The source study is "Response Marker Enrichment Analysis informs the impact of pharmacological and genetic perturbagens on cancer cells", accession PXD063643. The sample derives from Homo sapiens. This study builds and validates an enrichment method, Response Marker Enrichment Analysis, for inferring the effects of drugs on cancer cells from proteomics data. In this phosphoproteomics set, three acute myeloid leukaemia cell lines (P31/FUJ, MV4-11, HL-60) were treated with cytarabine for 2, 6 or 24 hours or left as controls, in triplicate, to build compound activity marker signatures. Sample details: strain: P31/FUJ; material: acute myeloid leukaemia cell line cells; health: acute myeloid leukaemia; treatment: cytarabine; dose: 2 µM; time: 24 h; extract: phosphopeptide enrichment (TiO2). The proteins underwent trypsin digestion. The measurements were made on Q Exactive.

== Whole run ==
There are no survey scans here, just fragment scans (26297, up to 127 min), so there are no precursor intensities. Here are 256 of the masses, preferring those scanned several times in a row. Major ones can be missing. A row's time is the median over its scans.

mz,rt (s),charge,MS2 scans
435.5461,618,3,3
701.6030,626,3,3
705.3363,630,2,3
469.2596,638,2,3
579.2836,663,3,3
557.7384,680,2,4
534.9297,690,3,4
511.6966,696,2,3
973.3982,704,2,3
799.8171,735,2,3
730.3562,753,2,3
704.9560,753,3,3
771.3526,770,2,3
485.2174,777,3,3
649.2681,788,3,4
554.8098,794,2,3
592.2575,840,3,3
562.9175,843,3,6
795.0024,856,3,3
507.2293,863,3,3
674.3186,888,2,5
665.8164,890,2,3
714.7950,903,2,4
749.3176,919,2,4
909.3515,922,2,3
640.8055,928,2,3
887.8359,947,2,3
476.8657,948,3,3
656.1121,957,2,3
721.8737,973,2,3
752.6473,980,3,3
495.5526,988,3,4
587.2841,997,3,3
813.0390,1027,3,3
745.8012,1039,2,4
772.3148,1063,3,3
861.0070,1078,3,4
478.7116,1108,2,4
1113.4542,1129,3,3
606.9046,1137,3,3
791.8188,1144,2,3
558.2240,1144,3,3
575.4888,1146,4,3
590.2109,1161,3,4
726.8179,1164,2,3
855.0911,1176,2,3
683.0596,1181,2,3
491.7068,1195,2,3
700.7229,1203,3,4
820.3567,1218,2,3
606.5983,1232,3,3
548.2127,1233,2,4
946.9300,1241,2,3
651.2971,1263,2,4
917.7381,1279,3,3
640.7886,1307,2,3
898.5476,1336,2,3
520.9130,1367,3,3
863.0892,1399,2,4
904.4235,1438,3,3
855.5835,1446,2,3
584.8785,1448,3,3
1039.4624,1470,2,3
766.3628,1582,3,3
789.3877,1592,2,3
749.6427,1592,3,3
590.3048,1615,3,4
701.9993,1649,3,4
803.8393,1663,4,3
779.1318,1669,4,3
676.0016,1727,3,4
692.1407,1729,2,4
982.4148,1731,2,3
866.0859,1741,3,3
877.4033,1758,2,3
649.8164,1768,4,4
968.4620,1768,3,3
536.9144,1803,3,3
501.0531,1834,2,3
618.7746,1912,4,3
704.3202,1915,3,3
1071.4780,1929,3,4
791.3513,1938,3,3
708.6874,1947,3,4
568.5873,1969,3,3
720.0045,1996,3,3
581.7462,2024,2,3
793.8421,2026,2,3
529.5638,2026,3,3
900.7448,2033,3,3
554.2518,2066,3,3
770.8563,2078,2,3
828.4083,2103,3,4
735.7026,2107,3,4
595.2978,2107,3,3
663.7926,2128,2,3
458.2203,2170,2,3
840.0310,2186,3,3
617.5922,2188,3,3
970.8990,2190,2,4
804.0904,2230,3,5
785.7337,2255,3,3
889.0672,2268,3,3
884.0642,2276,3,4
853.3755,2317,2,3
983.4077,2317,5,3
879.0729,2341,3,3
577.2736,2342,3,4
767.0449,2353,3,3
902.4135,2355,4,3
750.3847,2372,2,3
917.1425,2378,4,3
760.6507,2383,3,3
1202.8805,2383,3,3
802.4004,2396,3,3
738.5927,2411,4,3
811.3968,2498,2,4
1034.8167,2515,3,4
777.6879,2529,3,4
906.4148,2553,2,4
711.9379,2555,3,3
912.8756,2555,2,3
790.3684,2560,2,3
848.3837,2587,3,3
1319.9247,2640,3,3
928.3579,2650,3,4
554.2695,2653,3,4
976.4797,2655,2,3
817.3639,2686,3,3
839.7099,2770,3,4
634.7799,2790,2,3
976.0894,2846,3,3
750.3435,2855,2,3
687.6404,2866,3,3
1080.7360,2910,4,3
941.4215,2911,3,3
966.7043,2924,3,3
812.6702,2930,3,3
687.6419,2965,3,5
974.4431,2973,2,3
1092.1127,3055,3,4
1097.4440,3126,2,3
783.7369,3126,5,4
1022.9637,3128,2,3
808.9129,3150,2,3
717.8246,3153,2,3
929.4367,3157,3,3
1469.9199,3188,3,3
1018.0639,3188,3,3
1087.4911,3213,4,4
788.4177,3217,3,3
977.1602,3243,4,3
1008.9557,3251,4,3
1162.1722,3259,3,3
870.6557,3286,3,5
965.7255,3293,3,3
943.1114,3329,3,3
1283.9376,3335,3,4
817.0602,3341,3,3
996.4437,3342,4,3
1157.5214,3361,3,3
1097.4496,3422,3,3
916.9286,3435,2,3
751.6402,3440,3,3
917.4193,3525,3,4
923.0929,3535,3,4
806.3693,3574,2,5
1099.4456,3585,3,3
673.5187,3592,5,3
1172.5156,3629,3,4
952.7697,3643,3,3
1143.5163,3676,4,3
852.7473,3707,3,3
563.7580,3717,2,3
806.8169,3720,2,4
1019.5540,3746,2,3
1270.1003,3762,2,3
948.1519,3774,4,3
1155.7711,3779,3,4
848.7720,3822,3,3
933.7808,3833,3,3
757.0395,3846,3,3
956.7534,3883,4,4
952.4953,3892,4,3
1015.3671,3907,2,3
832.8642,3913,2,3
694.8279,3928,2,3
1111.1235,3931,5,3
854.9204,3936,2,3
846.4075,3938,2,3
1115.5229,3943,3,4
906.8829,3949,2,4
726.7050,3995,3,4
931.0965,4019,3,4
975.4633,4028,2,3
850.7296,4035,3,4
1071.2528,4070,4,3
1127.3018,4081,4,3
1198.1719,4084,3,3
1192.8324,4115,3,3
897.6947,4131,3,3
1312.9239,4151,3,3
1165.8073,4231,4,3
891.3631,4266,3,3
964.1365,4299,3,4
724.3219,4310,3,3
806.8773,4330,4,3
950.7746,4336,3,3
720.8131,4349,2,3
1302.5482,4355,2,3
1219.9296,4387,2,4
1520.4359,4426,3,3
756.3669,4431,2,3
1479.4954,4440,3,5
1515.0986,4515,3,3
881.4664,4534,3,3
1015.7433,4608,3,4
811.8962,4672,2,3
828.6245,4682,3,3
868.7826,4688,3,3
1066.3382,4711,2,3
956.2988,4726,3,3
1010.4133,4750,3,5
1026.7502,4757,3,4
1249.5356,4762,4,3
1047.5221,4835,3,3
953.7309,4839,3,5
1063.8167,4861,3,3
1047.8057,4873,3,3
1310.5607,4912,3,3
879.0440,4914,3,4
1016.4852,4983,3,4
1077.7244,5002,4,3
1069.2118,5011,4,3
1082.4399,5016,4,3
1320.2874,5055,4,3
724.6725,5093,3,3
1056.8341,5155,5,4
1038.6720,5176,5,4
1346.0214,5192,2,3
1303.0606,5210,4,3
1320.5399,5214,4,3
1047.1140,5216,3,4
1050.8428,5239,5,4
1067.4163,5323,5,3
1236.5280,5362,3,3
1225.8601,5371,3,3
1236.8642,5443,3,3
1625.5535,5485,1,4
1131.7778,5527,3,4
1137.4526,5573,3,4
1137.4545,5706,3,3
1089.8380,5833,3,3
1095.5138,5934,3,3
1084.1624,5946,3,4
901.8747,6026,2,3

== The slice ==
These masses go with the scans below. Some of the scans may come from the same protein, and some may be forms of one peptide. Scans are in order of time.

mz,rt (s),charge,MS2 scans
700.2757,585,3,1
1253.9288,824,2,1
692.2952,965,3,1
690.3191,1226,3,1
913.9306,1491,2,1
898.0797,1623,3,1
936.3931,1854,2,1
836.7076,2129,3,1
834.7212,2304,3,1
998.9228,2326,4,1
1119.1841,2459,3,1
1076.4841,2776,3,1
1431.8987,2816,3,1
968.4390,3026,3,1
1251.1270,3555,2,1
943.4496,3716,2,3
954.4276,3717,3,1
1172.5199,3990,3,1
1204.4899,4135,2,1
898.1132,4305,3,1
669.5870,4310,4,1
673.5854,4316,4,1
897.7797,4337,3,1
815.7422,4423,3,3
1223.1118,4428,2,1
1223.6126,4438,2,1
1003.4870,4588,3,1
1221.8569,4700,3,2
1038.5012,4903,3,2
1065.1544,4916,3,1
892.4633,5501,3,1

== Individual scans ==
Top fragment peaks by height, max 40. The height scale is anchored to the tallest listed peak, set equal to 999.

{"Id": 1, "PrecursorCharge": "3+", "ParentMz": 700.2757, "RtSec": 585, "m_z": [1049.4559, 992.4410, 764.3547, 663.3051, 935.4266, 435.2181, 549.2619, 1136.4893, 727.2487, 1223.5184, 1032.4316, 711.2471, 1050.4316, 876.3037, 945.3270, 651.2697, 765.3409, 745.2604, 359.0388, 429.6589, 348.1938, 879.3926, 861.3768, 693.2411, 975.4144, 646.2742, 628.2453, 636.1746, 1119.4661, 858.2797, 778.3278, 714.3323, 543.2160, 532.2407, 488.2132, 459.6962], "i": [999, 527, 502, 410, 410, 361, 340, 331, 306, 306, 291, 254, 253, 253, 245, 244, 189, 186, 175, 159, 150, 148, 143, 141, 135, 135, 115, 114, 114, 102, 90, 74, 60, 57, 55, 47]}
Peaks accounted for:
348.19 y3
435.22 y4
549.26 y5
663.31 y6
764.35 y7
935.43 y9
992.44 y10
1049.46 y11
1136.49 y12
1223.52 y13
745.26 b7
876.30 b8
532.24 y5-NH3
646.27 y6-NH3
861.38 y8-NH3
459.70 y9-NH3^2+
975.41 y10-NH3
488.21 y10-NH3^2+
1032.43 y11-NH3
1119.47 y12-NH3
727.25 b7-H2O
778.33 b8-H3PO4
858.28 b8-H2O
945.33 b9-H2O
Top candidate: KM[+15.9949]S[+79.9663]GGSTMSSGGGNTNNSNSK
How sure: 80%
Runners-up: KM[+15.9949]SGGS[+79.9663]TMSSGGGNTNNSNSK (15%)
The doubt is over which residue is modified.
From: LIM domain-binding protein 1 (LDB1, Q86U70)

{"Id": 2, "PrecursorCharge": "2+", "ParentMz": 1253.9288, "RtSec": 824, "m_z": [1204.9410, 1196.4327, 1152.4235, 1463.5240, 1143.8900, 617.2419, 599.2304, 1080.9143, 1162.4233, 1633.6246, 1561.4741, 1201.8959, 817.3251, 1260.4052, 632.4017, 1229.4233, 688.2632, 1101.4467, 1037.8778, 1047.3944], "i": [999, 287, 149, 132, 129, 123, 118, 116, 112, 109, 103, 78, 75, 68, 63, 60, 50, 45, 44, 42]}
Peaks accounted for:
1260.41 y11
1561.47 y14
1196.43 y21^2+
617.24 b5
817.33 b7
1633.62 b14
1143.89 b20^2+
1047.39 y10-H3PO4
1162.42 y11-H3PO4
1463.52 y14-H3PO4
599.23 b5-H2O
1229.42 b11-H2O
1152.42 b21-H3PO4^2+
1204.94 p-H3PO4^2+
Top candidate: DDEKEAEEGEDDRDS[+79.9663]ANGEDDS
How sure: 75%
Runners-up: DDEKEAEEGEDDRDSANGEDDS[+79.9663] (15%)
The doubt is over which residue is modified.
From: Heterogeneous nuclear ribonucleoproteins C1/C2 (HNRNPC, P07910)

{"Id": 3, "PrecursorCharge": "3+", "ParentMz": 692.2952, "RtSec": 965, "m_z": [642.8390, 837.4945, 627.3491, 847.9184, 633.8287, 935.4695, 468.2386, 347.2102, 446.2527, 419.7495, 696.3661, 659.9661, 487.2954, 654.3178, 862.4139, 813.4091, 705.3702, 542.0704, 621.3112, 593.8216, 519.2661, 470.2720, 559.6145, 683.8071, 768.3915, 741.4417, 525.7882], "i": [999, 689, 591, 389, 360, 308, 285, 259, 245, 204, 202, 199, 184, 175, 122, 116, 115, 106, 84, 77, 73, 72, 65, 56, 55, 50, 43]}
Peaks accounted for:
347.21 y6^2+
446.25 y8^2+
627.35 y11^2+
862.41 y15^2+
705.37 y13-H3PO4^2+
813.41 y15-H3PO4^2+
Top candidate: S[+79.9663]PSSESS[+79.9663]PQHPTPPARPR
How sure: 60%
Runners-up: S[+79.9663]PSSES[+79.9663]SPQHPTPPARPR (15%); SPS[+79.9663]SESS[+79.9663]PQHPTPPARPR (10%)
The doubt is over which residue is modified.
From: Dual specificity mitogen-activated protein kinase kinase 7 (MAP2K7, O14733)

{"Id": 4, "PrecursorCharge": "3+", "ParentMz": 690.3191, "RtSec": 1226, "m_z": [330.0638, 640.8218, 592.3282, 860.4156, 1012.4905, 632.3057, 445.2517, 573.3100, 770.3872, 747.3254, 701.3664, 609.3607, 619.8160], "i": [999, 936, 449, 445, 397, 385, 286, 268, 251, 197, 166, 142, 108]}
Peaks accounted for:
445.25 y4
573.31 y5
701.37 y6
632.31 b5
747.33 b6
860.42 b7
770.39 y7-H3PO4
1012.49 y9-H3PO4
Top candidate: YKENPDIVNQS[+79.9663]QQAQAR
How sure: 99%
From: E3 ubiquitin-protein ligase ARIH2 (ARIH2, O95376)

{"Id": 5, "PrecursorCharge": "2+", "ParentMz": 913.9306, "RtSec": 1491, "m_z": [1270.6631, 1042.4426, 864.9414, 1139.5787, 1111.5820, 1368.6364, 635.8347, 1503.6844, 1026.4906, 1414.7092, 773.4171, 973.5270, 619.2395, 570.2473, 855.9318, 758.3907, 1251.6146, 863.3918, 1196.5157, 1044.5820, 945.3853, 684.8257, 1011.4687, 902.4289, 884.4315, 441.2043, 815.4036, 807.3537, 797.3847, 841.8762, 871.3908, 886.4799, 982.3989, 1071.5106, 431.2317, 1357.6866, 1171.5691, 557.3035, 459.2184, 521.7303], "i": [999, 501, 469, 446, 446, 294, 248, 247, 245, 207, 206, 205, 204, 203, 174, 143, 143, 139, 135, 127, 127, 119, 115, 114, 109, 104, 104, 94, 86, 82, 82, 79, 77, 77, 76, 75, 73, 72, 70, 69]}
Peaks accounted for:
871.39 y8
1071.51 y10
1368.64 y13
684.83 y13^2+
459.22 b6
773.42 y8-H3PO4
973.53 y10-H3PO4
1270.66 y13-H3PO4
635.83 y13-H3PO4^2+
1357.69 y14-H3PO4
1414.71 y15-H3PO4
758.39 y16-H3PO4^2+
441.20 b6-H2O
864.94 p-H3PO4^2+
Top candidate: GGVTGSPEASISGS[+79.9663]KGDLK
How sure: 60%
Runners-up: GGVTGSPEASIS[+79.9663]GSKGDLK (30%)
The doubt is over which residue is modified.
From: Neuroblast differentiation-associated protein AHNAK (AHNAK, Q09666)

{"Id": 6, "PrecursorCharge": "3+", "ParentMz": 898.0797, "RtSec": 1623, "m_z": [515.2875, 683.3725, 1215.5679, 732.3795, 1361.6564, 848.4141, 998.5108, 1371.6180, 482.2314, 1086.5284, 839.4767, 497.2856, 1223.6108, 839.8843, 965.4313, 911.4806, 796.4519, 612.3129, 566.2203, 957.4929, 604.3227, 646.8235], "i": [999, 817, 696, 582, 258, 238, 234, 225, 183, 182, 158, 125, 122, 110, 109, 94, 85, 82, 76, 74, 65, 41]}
Peaks accounted for:
515.29 y5
683.37 y7
796.45 y8
911.48 y9
998.51 y10
1223.61 y12
612.31 y12^2+
604.32 b5
732.38 b6
957.49 b8
1086.53 b9
1215.57 b10
646.82 y13-H3PO4^2+
1371.62 b12-H3PO4
482.23 internal-PQQQ
Top candidate: IHPQQQPQEESS[+79.9663]PQSDIPAPPSSK
How sure: 95%
Runners-up: IHPQQQPQEES[+79.9663]SPQSDIPAPPSSK (5%)
The doubt is over which residue is modified.
From: Neutrophil cytosol factor 2 (NCF2, P19878)

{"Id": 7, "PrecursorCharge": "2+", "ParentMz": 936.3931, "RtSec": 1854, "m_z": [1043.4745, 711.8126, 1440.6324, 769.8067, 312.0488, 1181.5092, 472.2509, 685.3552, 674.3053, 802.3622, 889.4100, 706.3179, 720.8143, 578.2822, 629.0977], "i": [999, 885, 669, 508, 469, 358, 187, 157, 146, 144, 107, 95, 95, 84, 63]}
Peaks accounted for:
472.25 y4
674.31 y6
802.36 y7
889.41 y8
1043.47 y10
769.81 y15^2+
1440.63 y15-H3PO4
720.81 y15-H3PO4^2+
Top candidate: FSVPSGSS[+79.9663]PGSQSDAEPR
How sure: 65%
Runners-up: FSVPSGS[+79.9663]SPGSQSDAEPR (15%); FSVPS[+79.9663]GSSPGSQSDAEPR (10%)
The doubt is over which residue is modified.
From: Centrosomal protein of 192 kDa (CEP192, Q8TEP8)

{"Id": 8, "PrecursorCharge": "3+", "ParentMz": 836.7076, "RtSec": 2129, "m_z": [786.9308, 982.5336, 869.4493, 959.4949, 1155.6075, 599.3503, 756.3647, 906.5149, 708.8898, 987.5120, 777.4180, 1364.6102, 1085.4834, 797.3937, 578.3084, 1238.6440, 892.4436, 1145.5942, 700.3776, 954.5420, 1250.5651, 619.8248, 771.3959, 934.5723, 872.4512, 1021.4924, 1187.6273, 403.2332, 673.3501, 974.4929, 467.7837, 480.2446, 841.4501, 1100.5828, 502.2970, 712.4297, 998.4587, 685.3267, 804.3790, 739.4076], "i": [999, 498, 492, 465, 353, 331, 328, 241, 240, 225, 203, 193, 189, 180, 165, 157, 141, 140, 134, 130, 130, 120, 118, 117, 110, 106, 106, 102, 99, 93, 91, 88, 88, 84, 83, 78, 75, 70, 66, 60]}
Peaks accounted for:
700.38 y6
771.40 y7
872.45 y8
959.49 y9
480.24 y9^2+
1155.61 y11
578.31 y11^2+
1238.64 y12-H3PO4
619.82 y12-H3PO4^2+
Top candidate: YIKENS[+79.9663]PC[+57.0215]VT[+79.9663]PVSTATHSLSR at M+1
How sure: 90%
From: Retinoblastoma-like protein 2 (RBL2, Q08999)

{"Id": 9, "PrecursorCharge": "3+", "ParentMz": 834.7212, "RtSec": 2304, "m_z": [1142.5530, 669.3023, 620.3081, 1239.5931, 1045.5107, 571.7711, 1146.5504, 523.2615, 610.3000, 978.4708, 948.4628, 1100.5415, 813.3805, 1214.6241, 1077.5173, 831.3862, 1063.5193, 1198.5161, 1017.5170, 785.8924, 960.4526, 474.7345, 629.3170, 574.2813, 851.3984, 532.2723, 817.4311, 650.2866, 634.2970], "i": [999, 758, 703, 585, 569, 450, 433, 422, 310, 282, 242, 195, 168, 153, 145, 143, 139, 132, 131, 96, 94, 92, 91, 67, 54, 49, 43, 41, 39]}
Peaks accounted for:
610.30 y5
669.30 y12^2+
831.39 b8
978.47 b9
1077.52 b10
851.40 y8-H3PO4
948.46 y9-H3PO4
474.73 y9-H3PO4^2+
1045.51 y10-H3PO4
523.26 y10-H3PO4^2+
1142.55 y11-H3PO4
1239.59 y12-H3PO4
620.31 y12-H3PO4^2+
813.38 b8-H2O
960.45 b9-H2O
1146.55 b11-H2O
Top candidate: IPM[+15.9949]TPTSSFVSPPPPTAS[+79.9663]PHSNR at M+1
How sure: 65%
Runners-up: IPM[+15.9949]TPTSSFVSPPPPT[+79.9663]ASPHSNR at M+1 (10%)
The doubt is over which residue is modified.
From: Interferon regulatory factor 2-binding protein 2 (IRF2BP2, Q7Z5L9), if the peptide is right

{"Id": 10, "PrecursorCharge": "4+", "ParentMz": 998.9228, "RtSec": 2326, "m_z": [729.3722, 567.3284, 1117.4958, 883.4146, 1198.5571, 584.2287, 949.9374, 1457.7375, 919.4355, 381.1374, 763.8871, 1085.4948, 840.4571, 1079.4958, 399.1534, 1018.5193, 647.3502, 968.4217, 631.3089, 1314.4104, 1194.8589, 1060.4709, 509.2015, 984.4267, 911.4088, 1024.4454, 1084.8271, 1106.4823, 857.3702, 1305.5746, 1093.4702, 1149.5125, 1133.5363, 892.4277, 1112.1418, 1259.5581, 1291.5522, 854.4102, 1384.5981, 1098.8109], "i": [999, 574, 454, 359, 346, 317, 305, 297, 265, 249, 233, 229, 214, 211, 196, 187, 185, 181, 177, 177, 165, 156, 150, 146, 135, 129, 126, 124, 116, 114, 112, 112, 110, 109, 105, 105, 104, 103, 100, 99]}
Peaks accounted for:
647.35 y6
1018.52 y9
1133.54 y10
631.31 y11^2+
1457.74 y13
729.37 y13^2+
763.89 y14-H3PO4^2+
911.41 y16-H3PO4^2+
968.42 y17-H3PO4^2+
399.15 b4-H2O
584.23 b6-H2O
Top candidate: EGETQGVAFEHESPADFQNS[+79.9663]QS[+79.9663]PVQDQDKSQLSGR
How sure: 40%
Runners-up: EGETQGVAFEHES[+79.9663]PADFQNSQS[+79.9663]PVQDQDKSQLSGR (15%)
The doubt is over which residue is modified.
From: RNA-binding protein 6 (RBM6, P78332), if the peptide is right

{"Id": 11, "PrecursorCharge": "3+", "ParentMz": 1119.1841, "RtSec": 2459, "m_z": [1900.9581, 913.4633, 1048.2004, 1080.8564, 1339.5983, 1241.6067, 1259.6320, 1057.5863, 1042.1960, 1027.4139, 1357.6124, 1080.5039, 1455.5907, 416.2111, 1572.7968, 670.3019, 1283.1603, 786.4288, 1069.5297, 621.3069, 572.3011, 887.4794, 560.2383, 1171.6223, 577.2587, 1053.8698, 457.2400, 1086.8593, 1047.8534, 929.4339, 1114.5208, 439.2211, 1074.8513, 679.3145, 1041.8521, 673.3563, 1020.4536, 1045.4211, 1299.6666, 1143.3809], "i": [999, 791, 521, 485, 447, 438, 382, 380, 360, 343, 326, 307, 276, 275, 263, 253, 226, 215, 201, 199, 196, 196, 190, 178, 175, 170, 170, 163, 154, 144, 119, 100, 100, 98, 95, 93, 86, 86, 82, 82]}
Peaks accounted for:
439.22 y3
1143.38 y9
1455.59 y12
416.21 b4
572.30 b6
673.36 b7
786.43 b8
887.48 b9
1057.59 b11
1171.62 b12
1299.67 b13
1572.80 b16
1900.96 b19
1045.42 y9-H3PO4
1357.61 y12-H3PO4
679.31 y12-H3PO4^2+
929.43 y17-H3PO4^2+
1283.16 b26-H3PO4^2+
457.24 internal-INQT
Top candidate: KATDGVTLTGINQTGDQSLPSKPS[+79.9663]SVSS[+79.9663]YEK
How sure: 15%
Runners-up: KATDGVTLTGINQTGDQSLPSKPSS[+79.9663]VSS[+79.9663]YEK (15%); KATDGVTLTGINQTGDQSLPSKPS[+79.9663]SVS[+79.9663]SYEK (15%); KATDGVTLTGINQTGDQSLPSKPSS[+79.9663]VS[+79.9663]SYEK (10%)
The doubt is over which residue is modified.
From: Isoform 2 of Protein kinase C and casein kinase substrate in neurons protein 2 (PACSIN2, Q9UNF0-2), if the peptide is right

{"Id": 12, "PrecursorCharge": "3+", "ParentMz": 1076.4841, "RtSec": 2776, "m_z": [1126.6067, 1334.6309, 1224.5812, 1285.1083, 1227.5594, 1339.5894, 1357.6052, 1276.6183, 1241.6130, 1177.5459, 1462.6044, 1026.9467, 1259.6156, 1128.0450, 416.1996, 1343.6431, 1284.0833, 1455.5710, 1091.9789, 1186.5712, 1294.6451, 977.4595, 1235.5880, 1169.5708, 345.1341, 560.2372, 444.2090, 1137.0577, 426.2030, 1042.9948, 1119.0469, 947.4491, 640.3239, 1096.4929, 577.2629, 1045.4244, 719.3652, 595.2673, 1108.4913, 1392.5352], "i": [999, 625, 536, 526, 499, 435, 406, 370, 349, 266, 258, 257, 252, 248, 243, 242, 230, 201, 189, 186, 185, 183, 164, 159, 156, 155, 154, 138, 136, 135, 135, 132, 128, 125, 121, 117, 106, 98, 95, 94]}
Peaks accounted for:
1455.57 y12
345.13 b4
444.21 b5
595.27 y5-H3PO4
1045.42 y9-H3PO4
1357.61 y12-H3PO4
1343.64 y25-H3PO4^2+
426.20 b5-H2O
640.32 b7-H2O
1169.57 b24-H3PO4^2+
Top candidate: ATDGVTLTGINQTGDQSLPSKPS[+79.9663]SVS[+79.9663]SYEK
How sure: 10%
Runners-up: ATDGVTLTGINQTGDQSLPS[+79.9663]KPSSVS[+79.9663]SYEK (10%); ATDGVTLTGINQTGDQSLPS[+79.9663]KPSSVSS[+79.9663]YEK (5%); ATDGVTLTGINQTGDQSLPSKPSS[+79.9663]VSS[+79.9663]YEK (5%)
The doubt is over which residue is modified.
From: Isoform 2 of Protein kinase C and casein kinase substrate in neurons protein 2 (PACSIN2, Q9UNF0-2), if the peptide is right

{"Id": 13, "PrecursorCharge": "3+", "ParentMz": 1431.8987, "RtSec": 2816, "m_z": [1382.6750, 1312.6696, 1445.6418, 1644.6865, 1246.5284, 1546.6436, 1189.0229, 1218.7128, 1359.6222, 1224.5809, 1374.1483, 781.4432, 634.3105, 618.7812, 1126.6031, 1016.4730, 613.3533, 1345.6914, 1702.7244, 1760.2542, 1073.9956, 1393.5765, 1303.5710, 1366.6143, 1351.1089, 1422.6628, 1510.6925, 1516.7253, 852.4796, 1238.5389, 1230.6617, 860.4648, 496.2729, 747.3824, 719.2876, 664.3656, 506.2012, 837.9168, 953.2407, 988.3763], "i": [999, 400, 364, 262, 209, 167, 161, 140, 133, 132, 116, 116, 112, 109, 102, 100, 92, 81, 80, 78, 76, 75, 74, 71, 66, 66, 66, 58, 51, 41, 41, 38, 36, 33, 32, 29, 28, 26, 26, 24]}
Peaks accounted for:
506.20 y4
634.31 y5
747.38 y6
860.46 y7
1230.66 y10
1345.69 y11
1016.47 y17^2+
1074.00 y18^2+
1189.02 y20^2+
1246.53 y21^2+
1359.62 y23^2+
1445.64 y25^2+
1351.11 y23-NH3^2+
1644.69 y29-H3PO4^2+
Top candidate: M[+15.9949]ESEGGADDS[+79.9663]AEEGDLLDDDDNEDRGDDQLELIKDDEK
How sure: 45%
Runners-up: M[+15.9949]ES[+79.9663]EGGADDSAEEGDLLDDDDNEDRGDDQLELIKDDEK (45%)
The doubt is over which residue is modified.
From: Heterogeneous nuclear ribonucleoproteins C1/C2 (HNRNPC, P07910)

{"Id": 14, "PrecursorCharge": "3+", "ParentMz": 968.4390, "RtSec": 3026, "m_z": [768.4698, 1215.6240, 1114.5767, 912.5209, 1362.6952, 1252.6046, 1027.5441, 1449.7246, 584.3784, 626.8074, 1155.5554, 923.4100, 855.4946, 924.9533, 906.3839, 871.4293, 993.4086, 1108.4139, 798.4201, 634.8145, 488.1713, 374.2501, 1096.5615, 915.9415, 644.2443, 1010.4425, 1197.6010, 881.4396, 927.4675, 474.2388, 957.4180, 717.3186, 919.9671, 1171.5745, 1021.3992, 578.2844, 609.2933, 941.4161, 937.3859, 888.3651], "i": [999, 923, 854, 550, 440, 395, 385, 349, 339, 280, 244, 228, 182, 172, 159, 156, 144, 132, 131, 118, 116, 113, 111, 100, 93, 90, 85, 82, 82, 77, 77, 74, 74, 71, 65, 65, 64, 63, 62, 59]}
Peaks accounted for:
584.38 y6
768.47 y8
855.49 y9
912.52 y10
1027.54 y11
1114.58 y12
1215.62 y13
1362.70 y14
1449.72 y15
881.44 y18^2+
924.95 y19^2+
1096.56 y12-H2O
915.94 y19-H2O^2+
957.42 b9-H3PO4
Top candidate: M[+15.9949]QNNSS[+79.9663]PSISPNTSFTSDGSPSPLGGIK
How sure: 60%
Runners-up: M[+15.9949]QNNS[+79.9663]SPSISPNTSFTSDGSPSPLGGIK (20%); M[+15.9949]QNNSSPS[+79.9663]ISPNTSFTSDGSPSPLGGIK (5%)
The doubt is over which residue is modified.
From: 5'-3' exoribonuclease 2 (XRN2, Q9H0D6)

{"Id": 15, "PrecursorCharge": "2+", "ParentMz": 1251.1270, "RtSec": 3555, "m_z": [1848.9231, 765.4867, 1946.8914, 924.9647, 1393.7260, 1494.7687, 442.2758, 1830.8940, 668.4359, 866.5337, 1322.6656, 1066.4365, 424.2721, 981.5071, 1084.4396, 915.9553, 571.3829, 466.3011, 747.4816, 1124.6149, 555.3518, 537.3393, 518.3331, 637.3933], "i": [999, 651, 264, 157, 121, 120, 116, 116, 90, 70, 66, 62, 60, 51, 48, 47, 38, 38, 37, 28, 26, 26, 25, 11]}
Peaks accounted for:
571.38 y5
668.44 y6
765.49 y7
866.53 y8
1124.61 y10
1946.89 y17
555.35 b6
747.48 y7-H2O
1322.67 y12-H3PO4
1393.73 y13-H3PO4
1494.77 y14-H3PO4
1848.92 y17-H3PO4
924.96 y17-H3PO4^2+
981.51 y18-H3PO4^2+
537.34 b6-H2O
518.33 internal-PPPLL
Top candidate: ASLVALPEQTAS[+79.9663]EEETPPPLLTK
How sure: 85%
Runners-up: ASLVALPEQT[+79.9663]ASEEETPPPLLTK (5%)
The doubt is over which residue is modified.
From: Apoptotic chromatin condensation inducer in the nucleus (ACIN1, Q9UKV3)

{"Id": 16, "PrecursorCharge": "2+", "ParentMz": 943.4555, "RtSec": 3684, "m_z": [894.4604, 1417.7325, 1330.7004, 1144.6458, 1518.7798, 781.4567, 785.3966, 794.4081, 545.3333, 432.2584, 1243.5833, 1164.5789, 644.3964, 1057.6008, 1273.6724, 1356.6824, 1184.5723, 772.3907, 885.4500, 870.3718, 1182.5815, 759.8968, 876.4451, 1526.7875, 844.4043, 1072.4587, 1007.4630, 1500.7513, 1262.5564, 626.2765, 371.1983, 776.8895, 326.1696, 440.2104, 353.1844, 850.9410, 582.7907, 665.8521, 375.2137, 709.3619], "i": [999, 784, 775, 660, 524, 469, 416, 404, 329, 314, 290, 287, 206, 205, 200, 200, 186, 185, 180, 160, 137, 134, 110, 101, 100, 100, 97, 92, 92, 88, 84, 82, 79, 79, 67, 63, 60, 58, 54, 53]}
Peaks accounted for:
545.33 y5
644.40 y6
781.46 y7
1057.60 y9
1144.65 y10
1273.67 y11
1330.70 y12
665.85 y12^2+
1417.73 y13
709.36 y13^2+
1518.78 y14
759.90 y14^2+
1500.75 y14-H2O
794.41 y15-H3PO4^2+
850.94 y16-H3PO4^2+
371.20 b4-H3PO4
844.40 b9-H3PO4
1007.46 b10-H3PO4
1243.58 b12-H3PO4
1356.68 b13-H3PO4
1526.79 b15-H3PO4
894.46 p-H3PO4^2+
Top candidate: SLS[+79.9663]TSGESLYHVLGLDK
How sure: 90%
Runners-up: S[+79.9663]LSTSGESLYHVLGLDK (5%)
The doubt is over which residue is modified.
From: DnaJ homolog subfamily C member 5 (DNAJC5, Q9H3Z4)

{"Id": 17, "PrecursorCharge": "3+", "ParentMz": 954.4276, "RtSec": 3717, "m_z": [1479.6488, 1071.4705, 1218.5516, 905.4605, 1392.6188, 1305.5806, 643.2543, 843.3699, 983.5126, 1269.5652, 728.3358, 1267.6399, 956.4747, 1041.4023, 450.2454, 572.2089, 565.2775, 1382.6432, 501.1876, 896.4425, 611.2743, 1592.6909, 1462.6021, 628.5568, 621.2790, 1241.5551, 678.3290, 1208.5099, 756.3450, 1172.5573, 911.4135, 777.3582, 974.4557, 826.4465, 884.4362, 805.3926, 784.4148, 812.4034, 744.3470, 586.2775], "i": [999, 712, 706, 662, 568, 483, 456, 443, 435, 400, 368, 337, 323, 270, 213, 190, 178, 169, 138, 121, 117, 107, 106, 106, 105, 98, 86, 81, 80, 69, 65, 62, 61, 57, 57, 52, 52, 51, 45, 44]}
Peaks accounted for:
450.25 y3
565.28 y4
728.34 y5
843.37 y6
1071.47 y8
1218.55 y9
1305.58 y10
1392.62 y11
1479.65 y12
611.27 b6
1269.57 b12
1382.64 b13
1462.60 y12-NH3
777.36 b8-H3PO4
1041.40 b10-H2O
1241.56 a12
Top candidate: GSVTEHPS[+79.9663]PSPLLSSSFDLDYDFQR
How sure: 70%
Runners-up: GSVTEHPSPS[+79.9663]PLLSSSFDLDYDFQR (15%); GS[+79.9663]VTEHPSPSPLLSSSFDLDYDFQR (5%)
The doubt is over which residue is modified.
From: Heterogeneous nuclear ribonucleoproteins C1/C2 (HNRNPC, P07910)

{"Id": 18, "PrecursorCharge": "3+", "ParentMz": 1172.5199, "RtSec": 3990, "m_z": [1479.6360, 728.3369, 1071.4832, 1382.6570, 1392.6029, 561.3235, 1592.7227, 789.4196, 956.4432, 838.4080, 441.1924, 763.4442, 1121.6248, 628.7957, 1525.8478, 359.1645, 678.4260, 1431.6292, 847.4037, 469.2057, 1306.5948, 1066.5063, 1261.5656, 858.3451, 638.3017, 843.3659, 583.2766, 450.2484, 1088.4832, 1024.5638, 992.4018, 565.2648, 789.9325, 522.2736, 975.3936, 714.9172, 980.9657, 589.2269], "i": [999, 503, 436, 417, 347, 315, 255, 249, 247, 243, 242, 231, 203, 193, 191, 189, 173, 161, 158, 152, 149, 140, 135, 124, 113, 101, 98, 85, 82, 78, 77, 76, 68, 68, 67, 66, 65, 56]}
Peaks accounted for:
450.25 y3
565.26 y4
728.34 y5
843.37 y6
956.44 y7
1071.48 y8
1392.60 y11
1479.64 y12
1592.72 y13
Top candidate: SAAEMYGSVTEHPSPS[+79.9663]PLLSSSFDLDYDFQR at M+2
How sure: 35%
Runners-up: SAAEMYGSVTEHPS[+79.9663]PSPLLSSSFDLDYDFQR at M+2 (30%); SAAEMYGS[+79.9663]VTEHPSPSPLLSSSFDLDYDFQR at M+2 (10%); S[+79.9663]AAEMYGSVTEHPSPSPLLSSSFDLDYDFQR at M+2 (5%)
The doubt is over which residue is modified.
From: Heterogeneous nuclear ribonucleoproteins C1/C2 (HNRNPC, P07910), if the peptide is right

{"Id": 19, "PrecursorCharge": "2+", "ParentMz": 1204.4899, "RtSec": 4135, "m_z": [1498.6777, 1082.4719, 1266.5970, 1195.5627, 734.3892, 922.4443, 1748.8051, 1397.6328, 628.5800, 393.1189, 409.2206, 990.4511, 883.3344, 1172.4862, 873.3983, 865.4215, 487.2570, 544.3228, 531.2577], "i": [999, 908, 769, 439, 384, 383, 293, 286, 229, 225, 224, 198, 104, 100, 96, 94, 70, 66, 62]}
Peaks accounted for:
409.22 y3
734.39 y6
865.42 y7
922.44 y8
1082.47 y9
1195.56 y10
1266.60 y11
1397.63 y12
1498.68 y13
1748.81 y15
Top candidate: NNS[+79.9663]YTSYTMAIC[+57.0215]GMPLDSFR
How sure: 45%
Runners-up: NNSYT[+79.9663]SYTMAIC[+57.0215]GMPLDSFR (30%); NNSY[+79.9663]TSYTMAIC[+57.0215]GMPLDSFR (15%); NNSYTS[+79.9663]YTMAIC[+57.0215]GMPLDSFR (10%)
The doubt is over which residue is modified.
From: Sodium-dependent phosphate transporter 1 (SLC20A1, Q8WUM9)

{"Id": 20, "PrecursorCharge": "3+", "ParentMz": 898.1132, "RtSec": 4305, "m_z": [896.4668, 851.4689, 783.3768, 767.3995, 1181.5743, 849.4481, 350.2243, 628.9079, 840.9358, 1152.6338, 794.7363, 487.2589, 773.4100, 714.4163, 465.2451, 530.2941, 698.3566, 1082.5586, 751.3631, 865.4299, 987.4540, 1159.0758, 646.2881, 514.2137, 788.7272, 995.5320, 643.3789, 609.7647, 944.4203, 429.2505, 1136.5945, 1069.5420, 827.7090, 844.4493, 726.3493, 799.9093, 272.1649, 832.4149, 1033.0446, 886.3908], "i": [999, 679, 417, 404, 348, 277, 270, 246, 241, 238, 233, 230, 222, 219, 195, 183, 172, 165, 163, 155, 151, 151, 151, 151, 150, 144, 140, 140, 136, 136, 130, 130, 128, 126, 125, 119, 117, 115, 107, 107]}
Peaks accounted for:
350.22 b3
465.25 b4
726.35 b6
783.38 b7
896.47 b8
995.53 b9
1181.57 b11
429.25 y4-H3PO4
530.29 y5-H3PO4
643.38 y6-H3PO4
714.42 y7-H3PO4
851.47 y8-H3PO4
1152.63 y11-H3PO4
799.91 y15-H3PO4^2+
849.45 y16-H3PO4^2+
698.36 a6
Top candidate: VIHDNFGIVEGLM[+15.9949]TTVHAITAT[+79.9663]QK at M+1
How sure: 60%
Runners-up: VIHDNFGIVEGLM[+15.9949]TTVHAIT[+79.9663]ATQK at M+1 (30%)
The doubt is over which residue is modified.
From: Glyceraldehyde-3-phosphate dehydrogenase (GAPDH, P04406)

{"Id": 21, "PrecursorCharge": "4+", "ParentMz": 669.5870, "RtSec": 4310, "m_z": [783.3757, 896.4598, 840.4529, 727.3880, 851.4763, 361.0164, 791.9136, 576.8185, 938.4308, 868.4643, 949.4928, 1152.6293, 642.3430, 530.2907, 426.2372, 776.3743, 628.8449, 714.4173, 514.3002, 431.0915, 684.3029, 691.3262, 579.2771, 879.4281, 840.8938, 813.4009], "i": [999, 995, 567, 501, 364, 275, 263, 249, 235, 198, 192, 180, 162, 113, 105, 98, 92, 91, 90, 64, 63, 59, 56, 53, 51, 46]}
Peaks accounted for:
691.33 y12^2+
776.37 y14^2+
840.89 y15^2+
579.28 b5
783.38 b7
896.46 b8
530.29 y5-H3PO4
714.42 y7-H3PO4
851.48 y8-H3PO4
426.24 y8-H3PO4^2+
1152.63 y11-H3PO4
576.82 y11-H3PO4^2+
642.34 y12-H3PO4^2+
727.39 y14-H3PO4^2+
791.91 y15-H3PO4^2+
879.43 b8-NH3
868.46 a8
Top candidate: VIHDNFGIVEGLMTTVHAIT[+79.9663]ATQK
How sure: 50%
Runners-up: VIHDNFGIVEGLMTTVHAITAT[+79.9663]QK (40%)
The doubt is over which residue is modified.
From: Glyceraldehyde-3-phosphate dehydrogenase (GAPDH, P04406)

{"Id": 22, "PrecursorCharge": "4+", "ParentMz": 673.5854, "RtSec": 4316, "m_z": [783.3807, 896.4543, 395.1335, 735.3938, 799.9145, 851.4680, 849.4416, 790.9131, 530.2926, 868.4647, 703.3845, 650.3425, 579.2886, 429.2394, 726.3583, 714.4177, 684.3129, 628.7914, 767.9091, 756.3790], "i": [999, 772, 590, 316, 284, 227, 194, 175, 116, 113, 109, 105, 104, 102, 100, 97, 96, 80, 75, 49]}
Peaks accounted for:
579.29 b5
726.36 b6
783.38 b7
896.45 b8
429.24 y4-H3PO4
530.29 y5-H3PO4
714.42 y7-H3PO4
851.47 y8-H3PO4
650.34 y12-H3PO4^2+
735.39 y14-H3PO4^2+
799.91 y15-H3PO4^2+
849.44 y16-H3PO4^2+
868.46 a8
Top candidate: VIHDNFGIVEGLM[+15.9949]TTVHAITAT[+79.9663]QK
How sure: 45%
Runners-up: VIHDNFGIVEGLM[+15.9949]TTVHAIT[+79.9663]ATQK (45%)
The doubt is over which residue is modified.
From: Glyceraldehyde-3-phosphate dehydrogenase (GAPDH, P04406)

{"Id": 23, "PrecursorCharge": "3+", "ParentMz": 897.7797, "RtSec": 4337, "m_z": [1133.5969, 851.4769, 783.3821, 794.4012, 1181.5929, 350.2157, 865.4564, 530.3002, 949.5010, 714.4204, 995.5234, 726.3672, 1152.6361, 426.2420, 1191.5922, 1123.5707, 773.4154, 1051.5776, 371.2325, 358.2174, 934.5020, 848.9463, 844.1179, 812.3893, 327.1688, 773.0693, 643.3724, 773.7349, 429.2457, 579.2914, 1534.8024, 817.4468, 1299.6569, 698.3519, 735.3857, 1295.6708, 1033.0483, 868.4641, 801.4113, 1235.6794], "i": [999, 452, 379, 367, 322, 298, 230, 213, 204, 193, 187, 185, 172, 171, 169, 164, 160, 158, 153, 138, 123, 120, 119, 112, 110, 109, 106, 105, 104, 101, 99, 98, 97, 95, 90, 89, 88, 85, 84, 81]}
Peaks accounted for:
812.39 y7
350.22 b3
579.29 b5
726.37 b6
783.38 b7
995.52 b9
1181.59 b11
429.25 y4-H3PO4
530.30 y5-H3PO4
643.37 y6-H3PO4
714.42 y7-H3PO4
851.48 y8-H3PO4
426.24 y8-H3PO4^2+
1051.58 y10-H3PO4
1152.64 y11-H3PO4
1299.66 y12-H3PO4
735.39 y14-H3PO4^2+
934.50 y18-H3PO4^2+
Top candidate: VIHDNFGIVEGLM[+15.9949]TTVHAITAT[+79.9663]QK
How sure: 75%
Runners-up: VIHDNFGIVEGLM[+15.9949]TTVHAIT[+79.9663]ATQK (25%)
The doubt is over which residue is modified.
From: Glyceraldehyde-3-phosphate dehydrogenase (GAPDH, P04406)

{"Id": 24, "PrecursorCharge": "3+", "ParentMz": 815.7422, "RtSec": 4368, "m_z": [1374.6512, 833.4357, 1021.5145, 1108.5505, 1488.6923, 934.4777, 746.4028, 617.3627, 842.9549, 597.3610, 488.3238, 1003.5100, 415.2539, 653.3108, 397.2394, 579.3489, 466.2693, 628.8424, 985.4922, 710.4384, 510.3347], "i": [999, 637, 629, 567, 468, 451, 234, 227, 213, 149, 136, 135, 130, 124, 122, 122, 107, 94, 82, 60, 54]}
Peaks accounted for:
488.32 y4
617.36 y5
746.40 y6
833.44 y7
934.48 y8
1021.51 y9
1108.55 y10
415.25 b4
1003.51 y9-H2O
653.31 y12-H3PO4^2+
397.24 b4-H2O
597.36 b6-H2O
710.44 b7-H2O
Top candidate: SILTSLLLNSS[+79.9663]QSSTSEETVLR
How sure: 35%
Runners-up: SILTSLLLNS[+79.9663]SQSSTSEETVLR (25%); SILTS[+79.9663]LLLNSSQSSTSEETVLR (20%)
The doubt is over which residue is modified.
From: Transcription intermediary factor 1-alpha (TRIM24, O15164), if the peptide is right

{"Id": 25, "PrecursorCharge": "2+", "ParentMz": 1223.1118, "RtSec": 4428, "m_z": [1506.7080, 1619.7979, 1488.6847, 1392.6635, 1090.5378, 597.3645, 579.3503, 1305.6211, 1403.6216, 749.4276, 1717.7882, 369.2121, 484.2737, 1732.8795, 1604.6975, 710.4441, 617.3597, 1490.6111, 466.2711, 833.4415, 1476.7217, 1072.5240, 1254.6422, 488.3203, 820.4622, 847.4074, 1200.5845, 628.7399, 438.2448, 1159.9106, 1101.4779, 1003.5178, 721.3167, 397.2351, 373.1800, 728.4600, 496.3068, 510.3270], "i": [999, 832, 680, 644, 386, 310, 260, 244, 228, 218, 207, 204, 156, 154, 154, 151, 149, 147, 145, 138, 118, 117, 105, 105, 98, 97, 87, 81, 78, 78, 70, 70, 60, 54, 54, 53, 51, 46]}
Peaks accounted for:
488.32 y4
617.36 y5
833.44 y7
1101.48 y9
1403.62 y12
1490.61 y13
1604.70 y14
1717.79 y15
728.46 b7
1003.52 y9-H3PO4
1090.54 y10-H3PO4
1305.62 y12-H3PO4
1392.66 y13-H3PO4
1506.71 y14-H3PO4
1619.80 y15-H3PO4
1732.88 y16-H3PO4
484.27 b5-H2O
597.36 b6-H2O
710.44 b7-H2O
Top candidate: SILTSLLLNSSQSS[+79.9663]TSEETVLR
How sure: 50%
Runners-up: SILTSLLLNSSQSST[+79.9663]SEETVLR (30%); SILTSLLLNSSQS[+79.9663]STSEETVLR (5%)
The doubt is over which residue is modified.
From: Transcription intermediary factor 1-alpha (TRIM24, O15164)

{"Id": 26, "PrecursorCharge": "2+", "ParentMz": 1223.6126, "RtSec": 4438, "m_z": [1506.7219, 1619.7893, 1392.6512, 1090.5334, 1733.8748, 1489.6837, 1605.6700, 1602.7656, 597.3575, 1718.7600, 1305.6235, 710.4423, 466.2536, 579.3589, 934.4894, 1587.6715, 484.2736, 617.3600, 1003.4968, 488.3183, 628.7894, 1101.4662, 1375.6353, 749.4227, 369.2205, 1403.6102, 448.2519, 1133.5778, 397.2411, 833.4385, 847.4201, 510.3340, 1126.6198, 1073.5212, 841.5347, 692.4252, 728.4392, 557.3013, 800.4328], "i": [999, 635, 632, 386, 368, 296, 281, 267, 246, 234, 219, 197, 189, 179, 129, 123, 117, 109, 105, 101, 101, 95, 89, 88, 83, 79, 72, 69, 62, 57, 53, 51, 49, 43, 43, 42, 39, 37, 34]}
Peaks accounted for:
488.32 y4
617.36 y5
833.44 y7
934.49 y8
1101.47 y9
1403.61 y12
841.53 b8
1003.50 y9-H3PO4
1090.53 y10-H3PO4
1305.62 y12-H3PO4
1392.65 y13-H3PO4
1506.72 y14-H3PO4
1587.67 y14-NH3
1619.79 y15-H3PO4
397.24 b4-H2O
484.27 b5-H2O
597.36 b6-H2O
710.44 b7-H2O
Top candidate: SILTSLLLNSSQSS[+79.9663]TSEETVLR at M+1
How sure: 75%
Runners-up: SILTSLLLNSSQS[+79.9663]STSEETVLR at M+1 (5%)
The doubt is over which residue is modified.
From: Transcription intermediary factor 1-alpha (TRIM24, O15164), if the peptide is right

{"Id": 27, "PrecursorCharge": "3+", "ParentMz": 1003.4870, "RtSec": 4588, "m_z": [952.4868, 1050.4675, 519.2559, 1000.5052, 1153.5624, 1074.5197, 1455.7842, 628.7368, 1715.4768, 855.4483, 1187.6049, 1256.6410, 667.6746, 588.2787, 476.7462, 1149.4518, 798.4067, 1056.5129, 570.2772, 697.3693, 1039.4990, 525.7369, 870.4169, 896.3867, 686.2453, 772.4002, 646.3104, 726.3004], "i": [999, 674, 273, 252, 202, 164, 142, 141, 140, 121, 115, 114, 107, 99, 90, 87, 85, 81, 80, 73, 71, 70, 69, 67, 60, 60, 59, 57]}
Peaks accounted for:
519.26 y5
686.25 y6
896.39 y8
1050.47 y10
525.74 y10^2+
570.28 b7
870.42 b10
1074.52 b12
1187.60 b13
588.28 y6-H3PO4
798.41 y8-H3PO4
855.45 y9-H3PO4
952.49 y10-H3PO4
476.75 y10-H3PO4^2+
1039.50 y11-H3PO4
1153.56 y12-H3PO4
1056.51 b12-H2O
1256.64 b14-H2O
Top candidate: DAGVGGLTQAGFLSGELALNSPGPLS[+79.9663]PSGMK
How sure: 90%
From: Transcription factor E2-alpha (TCF3, P15923)

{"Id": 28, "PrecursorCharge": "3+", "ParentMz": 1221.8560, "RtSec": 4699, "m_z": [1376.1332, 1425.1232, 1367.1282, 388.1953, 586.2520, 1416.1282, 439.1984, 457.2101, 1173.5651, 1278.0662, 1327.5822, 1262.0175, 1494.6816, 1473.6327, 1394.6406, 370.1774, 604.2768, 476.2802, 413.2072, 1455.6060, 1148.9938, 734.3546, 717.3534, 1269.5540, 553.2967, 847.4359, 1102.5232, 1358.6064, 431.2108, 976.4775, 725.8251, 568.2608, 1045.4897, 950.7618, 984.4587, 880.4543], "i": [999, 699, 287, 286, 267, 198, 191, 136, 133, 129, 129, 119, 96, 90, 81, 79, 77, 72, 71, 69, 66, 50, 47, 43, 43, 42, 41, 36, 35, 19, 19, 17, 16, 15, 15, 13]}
Peaks accounted for:
476.28 y4
734.35 y6
847.44 y7
976.48 y8
388.20 b3
717.35 b6
1045.49 y9-H3PO4
1102.52 y10-H3PO4
1173.57 y11-H3PO4
1455.61 y13-H3PO4
1148.99 y21-H3PO4^2+
1425.12 y26-H3PO4^2+
370.18 b3-H2O
457.21 b4-H2O
586.25 b5-H2O
553.30 internal-PVLQD
Top candidate: [+42.0106]-MITSELPVLQDSTNETTAHS[+79.9663]DAGS[+79.9663]ELEETEVK
How sure: 25%
Runners-up: [+42.0106]-MITSELPVLQDS[+79.9663]TNETTAHSDAGS[+79.9663]ELEETEVK (20%); [+42.0106]-MITSELPVLQDSTNETT[+79.9663]AHSDAGS[+79.9663]ELEETEVK (10%); [+42.0106]-MITSELPVLQDST[+79.9663]NETTAHSDAGS[+79.9663]ELEETEVK (10%)
The doubt is over which residue is modified.
From: Cohesin subunit SA-1 (STAG1, Q8WVM7), if the peptide is right

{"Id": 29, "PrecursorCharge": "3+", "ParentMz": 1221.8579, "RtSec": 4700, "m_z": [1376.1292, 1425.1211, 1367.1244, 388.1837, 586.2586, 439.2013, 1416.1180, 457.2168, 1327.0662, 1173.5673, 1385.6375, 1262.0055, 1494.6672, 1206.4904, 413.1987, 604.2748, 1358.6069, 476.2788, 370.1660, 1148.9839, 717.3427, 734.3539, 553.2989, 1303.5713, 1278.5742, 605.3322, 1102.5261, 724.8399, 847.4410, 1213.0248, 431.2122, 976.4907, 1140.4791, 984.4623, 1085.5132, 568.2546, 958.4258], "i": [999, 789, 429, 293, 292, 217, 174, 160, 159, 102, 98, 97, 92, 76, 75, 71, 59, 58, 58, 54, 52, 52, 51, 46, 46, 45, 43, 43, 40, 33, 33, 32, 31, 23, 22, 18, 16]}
Peaks accounted for:
476.28 y4
734.35 y6
847.44 y7
976.49 y8
388.18 b3
604.27 b5
717.34 b6
1102.53 y10-H3PO4
1173.57 y11-H3PO4
1148.98 y21-H3PO4^2+
1206.49 y22-H3PO4^2+
1327.07 y24-H3PO4^2+
1425.12 y26-H3PO4^2+
457.22 b4-H2O
586.26 b5-H2O
431.21 internal-ITSE
553.30 internal-PVLQD
Top candidate: [+42.0106]-MITSELPVLQDS[+79.9663]TNETTAHSDAGS[+79.9663]ELEETEVK
How sure: 25%
Runners-up: [+42.0106]-MITSELPVLQDSTNETTAHS[+79.9663]DAGS[+79.9663]ELEETEVK (15%); [+42.0106]-MITSELPVLQDSTNETT[+79.9663]AHSDAGS[+79.9663]ELEETEVK (10%); [+42.0106]-MITSELPVLQDST[+79.9663]NETTAHSDAGS[+79.9663]ELEETEVK (10%)
The doubt is over which residue is modified.
From: Cohesin subunit SA-1 (STAG1, Q8WVM7), if the peptide is right

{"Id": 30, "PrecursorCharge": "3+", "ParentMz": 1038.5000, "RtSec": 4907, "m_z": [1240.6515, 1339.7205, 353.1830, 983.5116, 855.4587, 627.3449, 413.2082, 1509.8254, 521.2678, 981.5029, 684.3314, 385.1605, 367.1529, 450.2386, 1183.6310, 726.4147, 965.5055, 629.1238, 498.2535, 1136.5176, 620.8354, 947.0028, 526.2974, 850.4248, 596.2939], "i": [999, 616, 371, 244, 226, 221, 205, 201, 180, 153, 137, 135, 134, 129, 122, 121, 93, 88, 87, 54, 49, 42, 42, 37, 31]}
Peaks accounted for:
413.21 y3
526.30 y4
627.34 y5
726.41 y6
855.46 y7
983.51 y8
1183.63 y10
1240.65 y11
620.84 y11^2+
1339.72 y12
1509.83 y14
353.18 b3
450.24 b4
521.27 b5
850.42 b8
965.51 y8-H2O
947.00 y19-H3PO4^2+
498.25 internal-PASEL
684.33 internal-PASELW
Top candidate: [-17.0265]-QLQPASELWSS[+79.9663]DGAAGLVGSLQEVTIHEK
How sure: 60%
Runners-up: [-17.0265]-QLQPASELWS[+79.9663]SDGAAGLVGSLQEVTIHEK (30%); [-17.0265]-QLQPAS[+79.9663]ELWSSDGAAGLVGSLQEVTIHEK (5%)
The doubt is over which residue is modified.
From: Anaphase-promoting complex subunit 1 (ANAPC1, Q9H1A4)

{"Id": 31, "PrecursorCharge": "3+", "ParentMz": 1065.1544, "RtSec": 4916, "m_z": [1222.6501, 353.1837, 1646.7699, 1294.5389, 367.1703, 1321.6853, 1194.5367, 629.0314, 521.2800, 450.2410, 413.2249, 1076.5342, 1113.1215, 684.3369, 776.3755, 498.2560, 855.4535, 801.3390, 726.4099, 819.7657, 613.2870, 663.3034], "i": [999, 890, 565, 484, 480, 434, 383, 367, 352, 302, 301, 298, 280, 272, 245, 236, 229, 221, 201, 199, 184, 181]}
Peaks accounted for:
726.41 y6
855.45 y7
353.18 b3
450.24 b4
521.28 b5
1222.65 y11-H3PO4
1321.69 y12-H3PO4
498.26 internal-PASEL
684.34 internal-PASELW
Top candidate: [-17.0265]-QLQPASELWS[+79.9663]SDGAAGLVGS[+79.9663]LQEVTIHEK
How sure: 35%
Runners-up: [-17.0265]-QLQPASELWSS[+79.9663]DGAAGLVGS[+79.9663]LQEVTIHEK (30%); [-17.0265]-QLQPAS[+79.9663]ELWSSDGAAGLVGS[+79.9663]LQEVTIHEK (25%)
The doubt is over which residue is modified.
From: Anaphase-promoting complex subunit 1 (ANAPC1, Q9H1A4)

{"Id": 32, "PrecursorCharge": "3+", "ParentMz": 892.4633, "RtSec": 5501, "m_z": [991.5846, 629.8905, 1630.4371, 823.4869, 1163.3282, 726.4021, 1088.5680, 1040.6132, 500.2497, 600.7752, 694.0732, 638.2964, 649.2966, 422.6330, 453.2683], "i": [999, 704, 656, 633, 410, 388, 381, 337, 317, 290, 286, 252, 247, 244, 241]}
Peaks accounted for:
500.25 y6
823.49 y9
1088.57 b19^2+
726.40 y14-H2O^2+
991.58 y20-H3PO4^2+
Top candidate: AFLS[+79.9663]PPTLLEGPLRLS[+79.9663]PLLPGGGGR
How sure: 55%
Runners-up: AFLS[+79.9663]PPT[+79.9663]LLEGPLRLSPLLPGGGGR (5%)
The doubt is over which residue is modified.
From: Melanoma inhibitory activity protein 2 (MIA2, Q96PC5), if the peptide is right

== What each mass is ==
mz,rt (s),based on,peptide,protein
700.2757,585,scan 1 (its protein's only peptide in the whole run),KM[+15.9949]S[+79.9663]GGSTMSSGGGNTNNSNSK (site uncertain),LDB1 (rests on one peptide)
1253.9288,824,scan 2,DDEKEAEEGEDDRDS[+79.9663]ANGEDDS (site uncertain),HNRNPC
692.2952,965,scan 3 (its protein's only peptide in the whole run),S[+79.9663]PSSESS[+79.9663]PQHPTPPARPR (site uncertain),MAP2K7 (rests on one peptide)
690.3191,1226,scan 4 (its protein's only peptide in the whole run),YKENPDIVNQS[+79.9663]QQAQAR,ARIH2 (rests on one peptide)
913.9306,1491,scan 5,GGVTGSPEASISGS[+79.9663]KGDLK (site uncertain),AHNAK
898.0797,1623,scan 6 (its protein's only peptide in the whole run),IHPQQQPQEESS[+79.9663]PQSDIPAPPSSK (site uncertain),NCF2 (rests on one peptide)
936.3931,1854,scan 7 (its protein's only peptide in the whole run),FSVPSGSS[+79.9663]PGSQSDAEPR (site uncertain),CEP192 (rests on one peptide)
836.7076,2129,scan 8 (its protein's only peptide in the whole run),YIKENS[+79.9663]PC[+57.0215]VT[+79.9663]PVSTATHSLSR at M+1,RBL2 (rests on one peptide)
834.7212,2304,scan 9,IPM[+15.9949]TPTSSFVSPPPPTAS[+79.9663]PHSNR at M+1 (uncertain),"IRF2BP2, if the peptide is right"
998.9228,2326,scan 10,EGETQGVAFEHESPADFQNS[+79.9663]QS[+79.9663]PVQDQDKSQLSGR (only a guess),"RBM6, if the peptide is right"
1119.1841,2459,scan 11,KATDGVTLTGINQTGDQSLPSKPS[+79.9663]SVSS[+79.9663]YEK (only a guess),"PACSIN2, if the peptide is right"
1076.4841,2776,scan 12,ATDGVTLTGINQTGDQSLPSKPS[+79.9663]SVS[+79.9663]SYEK (only a guess),"PACSIN2, if the peptide is right"
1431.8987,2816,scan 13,M[+15.9949]ESEGGADDS[+79.9663]AEEGDLLDDDDNEDRGDDQLELIKDDEK (site uncertain),HNRNPC
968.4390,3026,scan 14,M[+15.9949]QNNSS[+79.9663]PSISPNTSFTSDGSPSPLGGIK (site uncertain),XRN2
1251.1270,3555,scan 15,ASLVALPEQTAS[+79.9663]EEETPPPLLTK (site uncertain),ACIN1
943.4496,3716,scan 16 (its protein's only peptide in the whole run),SLS[+79.9663]TSGESLYHVLGLDK (site uncertain),DNAJC5 (rests on one peptide)
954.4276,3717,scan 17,GSVTEHPS[+79.9663]PSPLLSSSFDLDYDFQR (site uncertain),HNRNPC
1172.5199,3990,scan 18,SAAEMYGSVTEHPSPS[+79.9663]PLLSSSFDLDYDFQR at M+2 (only a guess),"HNRNPC, if the peptide is right"
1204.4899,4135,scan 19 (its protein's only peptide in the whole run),NNS[+79.9663]YTSYTMAIC[+57.0215]GMPLDSFR (site uncertain),SLC20A1 (rests on one peptide)
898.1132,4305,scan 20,VIHDNFGIVEGLM[+15.9949]TTVHAITAT[+79.9663]QK at M+1 (site uncertain),GAPDH
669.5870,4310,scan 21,VIHDNFGIVEGLMTTVHAIT[+79.9663]ATQK (site uncertain),GAPDH
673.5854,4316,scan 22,VIHDNFGIVEGLM[+15.9949]TTVHAITAT[+79.9663]QK (site uncertain),GAPDH
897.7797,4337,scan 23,VIHDNFGIVEGLM[+15.9949]TTVHAITAT[+79.9663]QK (site uncertain),GAPDH
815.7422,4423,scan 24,SILTSLLLNSS[+79.9663]QSSTSEETVLR (only a guess),"TRIM24, if the peptide is right"
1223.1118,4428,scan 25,SILTSLLLNSSQSS[+79.9663]TSEETVLR (site uncertain),TRIM24
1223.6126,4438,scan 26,SILTSLLLNSSQSS[+79.9663]TSEETVLR at M+1 (uncertain),"TRIM24, if the peptide is right"
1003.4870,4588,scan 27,DAGVGGLTQAGFLSGELALNSPGPLS[+79.9663]PSGMK,TCF3
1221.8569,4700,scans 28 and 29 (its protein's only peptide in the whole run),[+42.0106]-MITSELPVLQDSTNETTAHS[+79.9663]DAGS[+79.9663]ELEETEVK (only a guess),"STAG1, if the peptide is right (rests on one peptide)"
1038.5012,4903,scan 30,[-17.0265]-QLQPASELWSS[+79.9663]DGAAGLVGSLQEVTIHEK (site uncertain),ANAPC1
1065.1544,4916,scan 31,[-17.0265]-QLQPASELWS[+79.9663]SDGAAGLVGS[+79.9663]LQEVTIHEK (site uncertain),ANAPC1
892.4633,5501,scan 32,AFLS[+79.9663]PPTLLEGPLRLS[+79.9663]PLLPGGGGR (uncertain),"MIA2, if the peptide is right"

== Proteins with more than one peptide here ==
- Scans 2, 13 and 17: 3 peptides of Heterogeneous nuclear ribonucleoproteins C1/C2 (HNRNPC, P07910). These scans cover residues 106-130 and 251-306 of its 306 residues. Scan 18 may belong here too.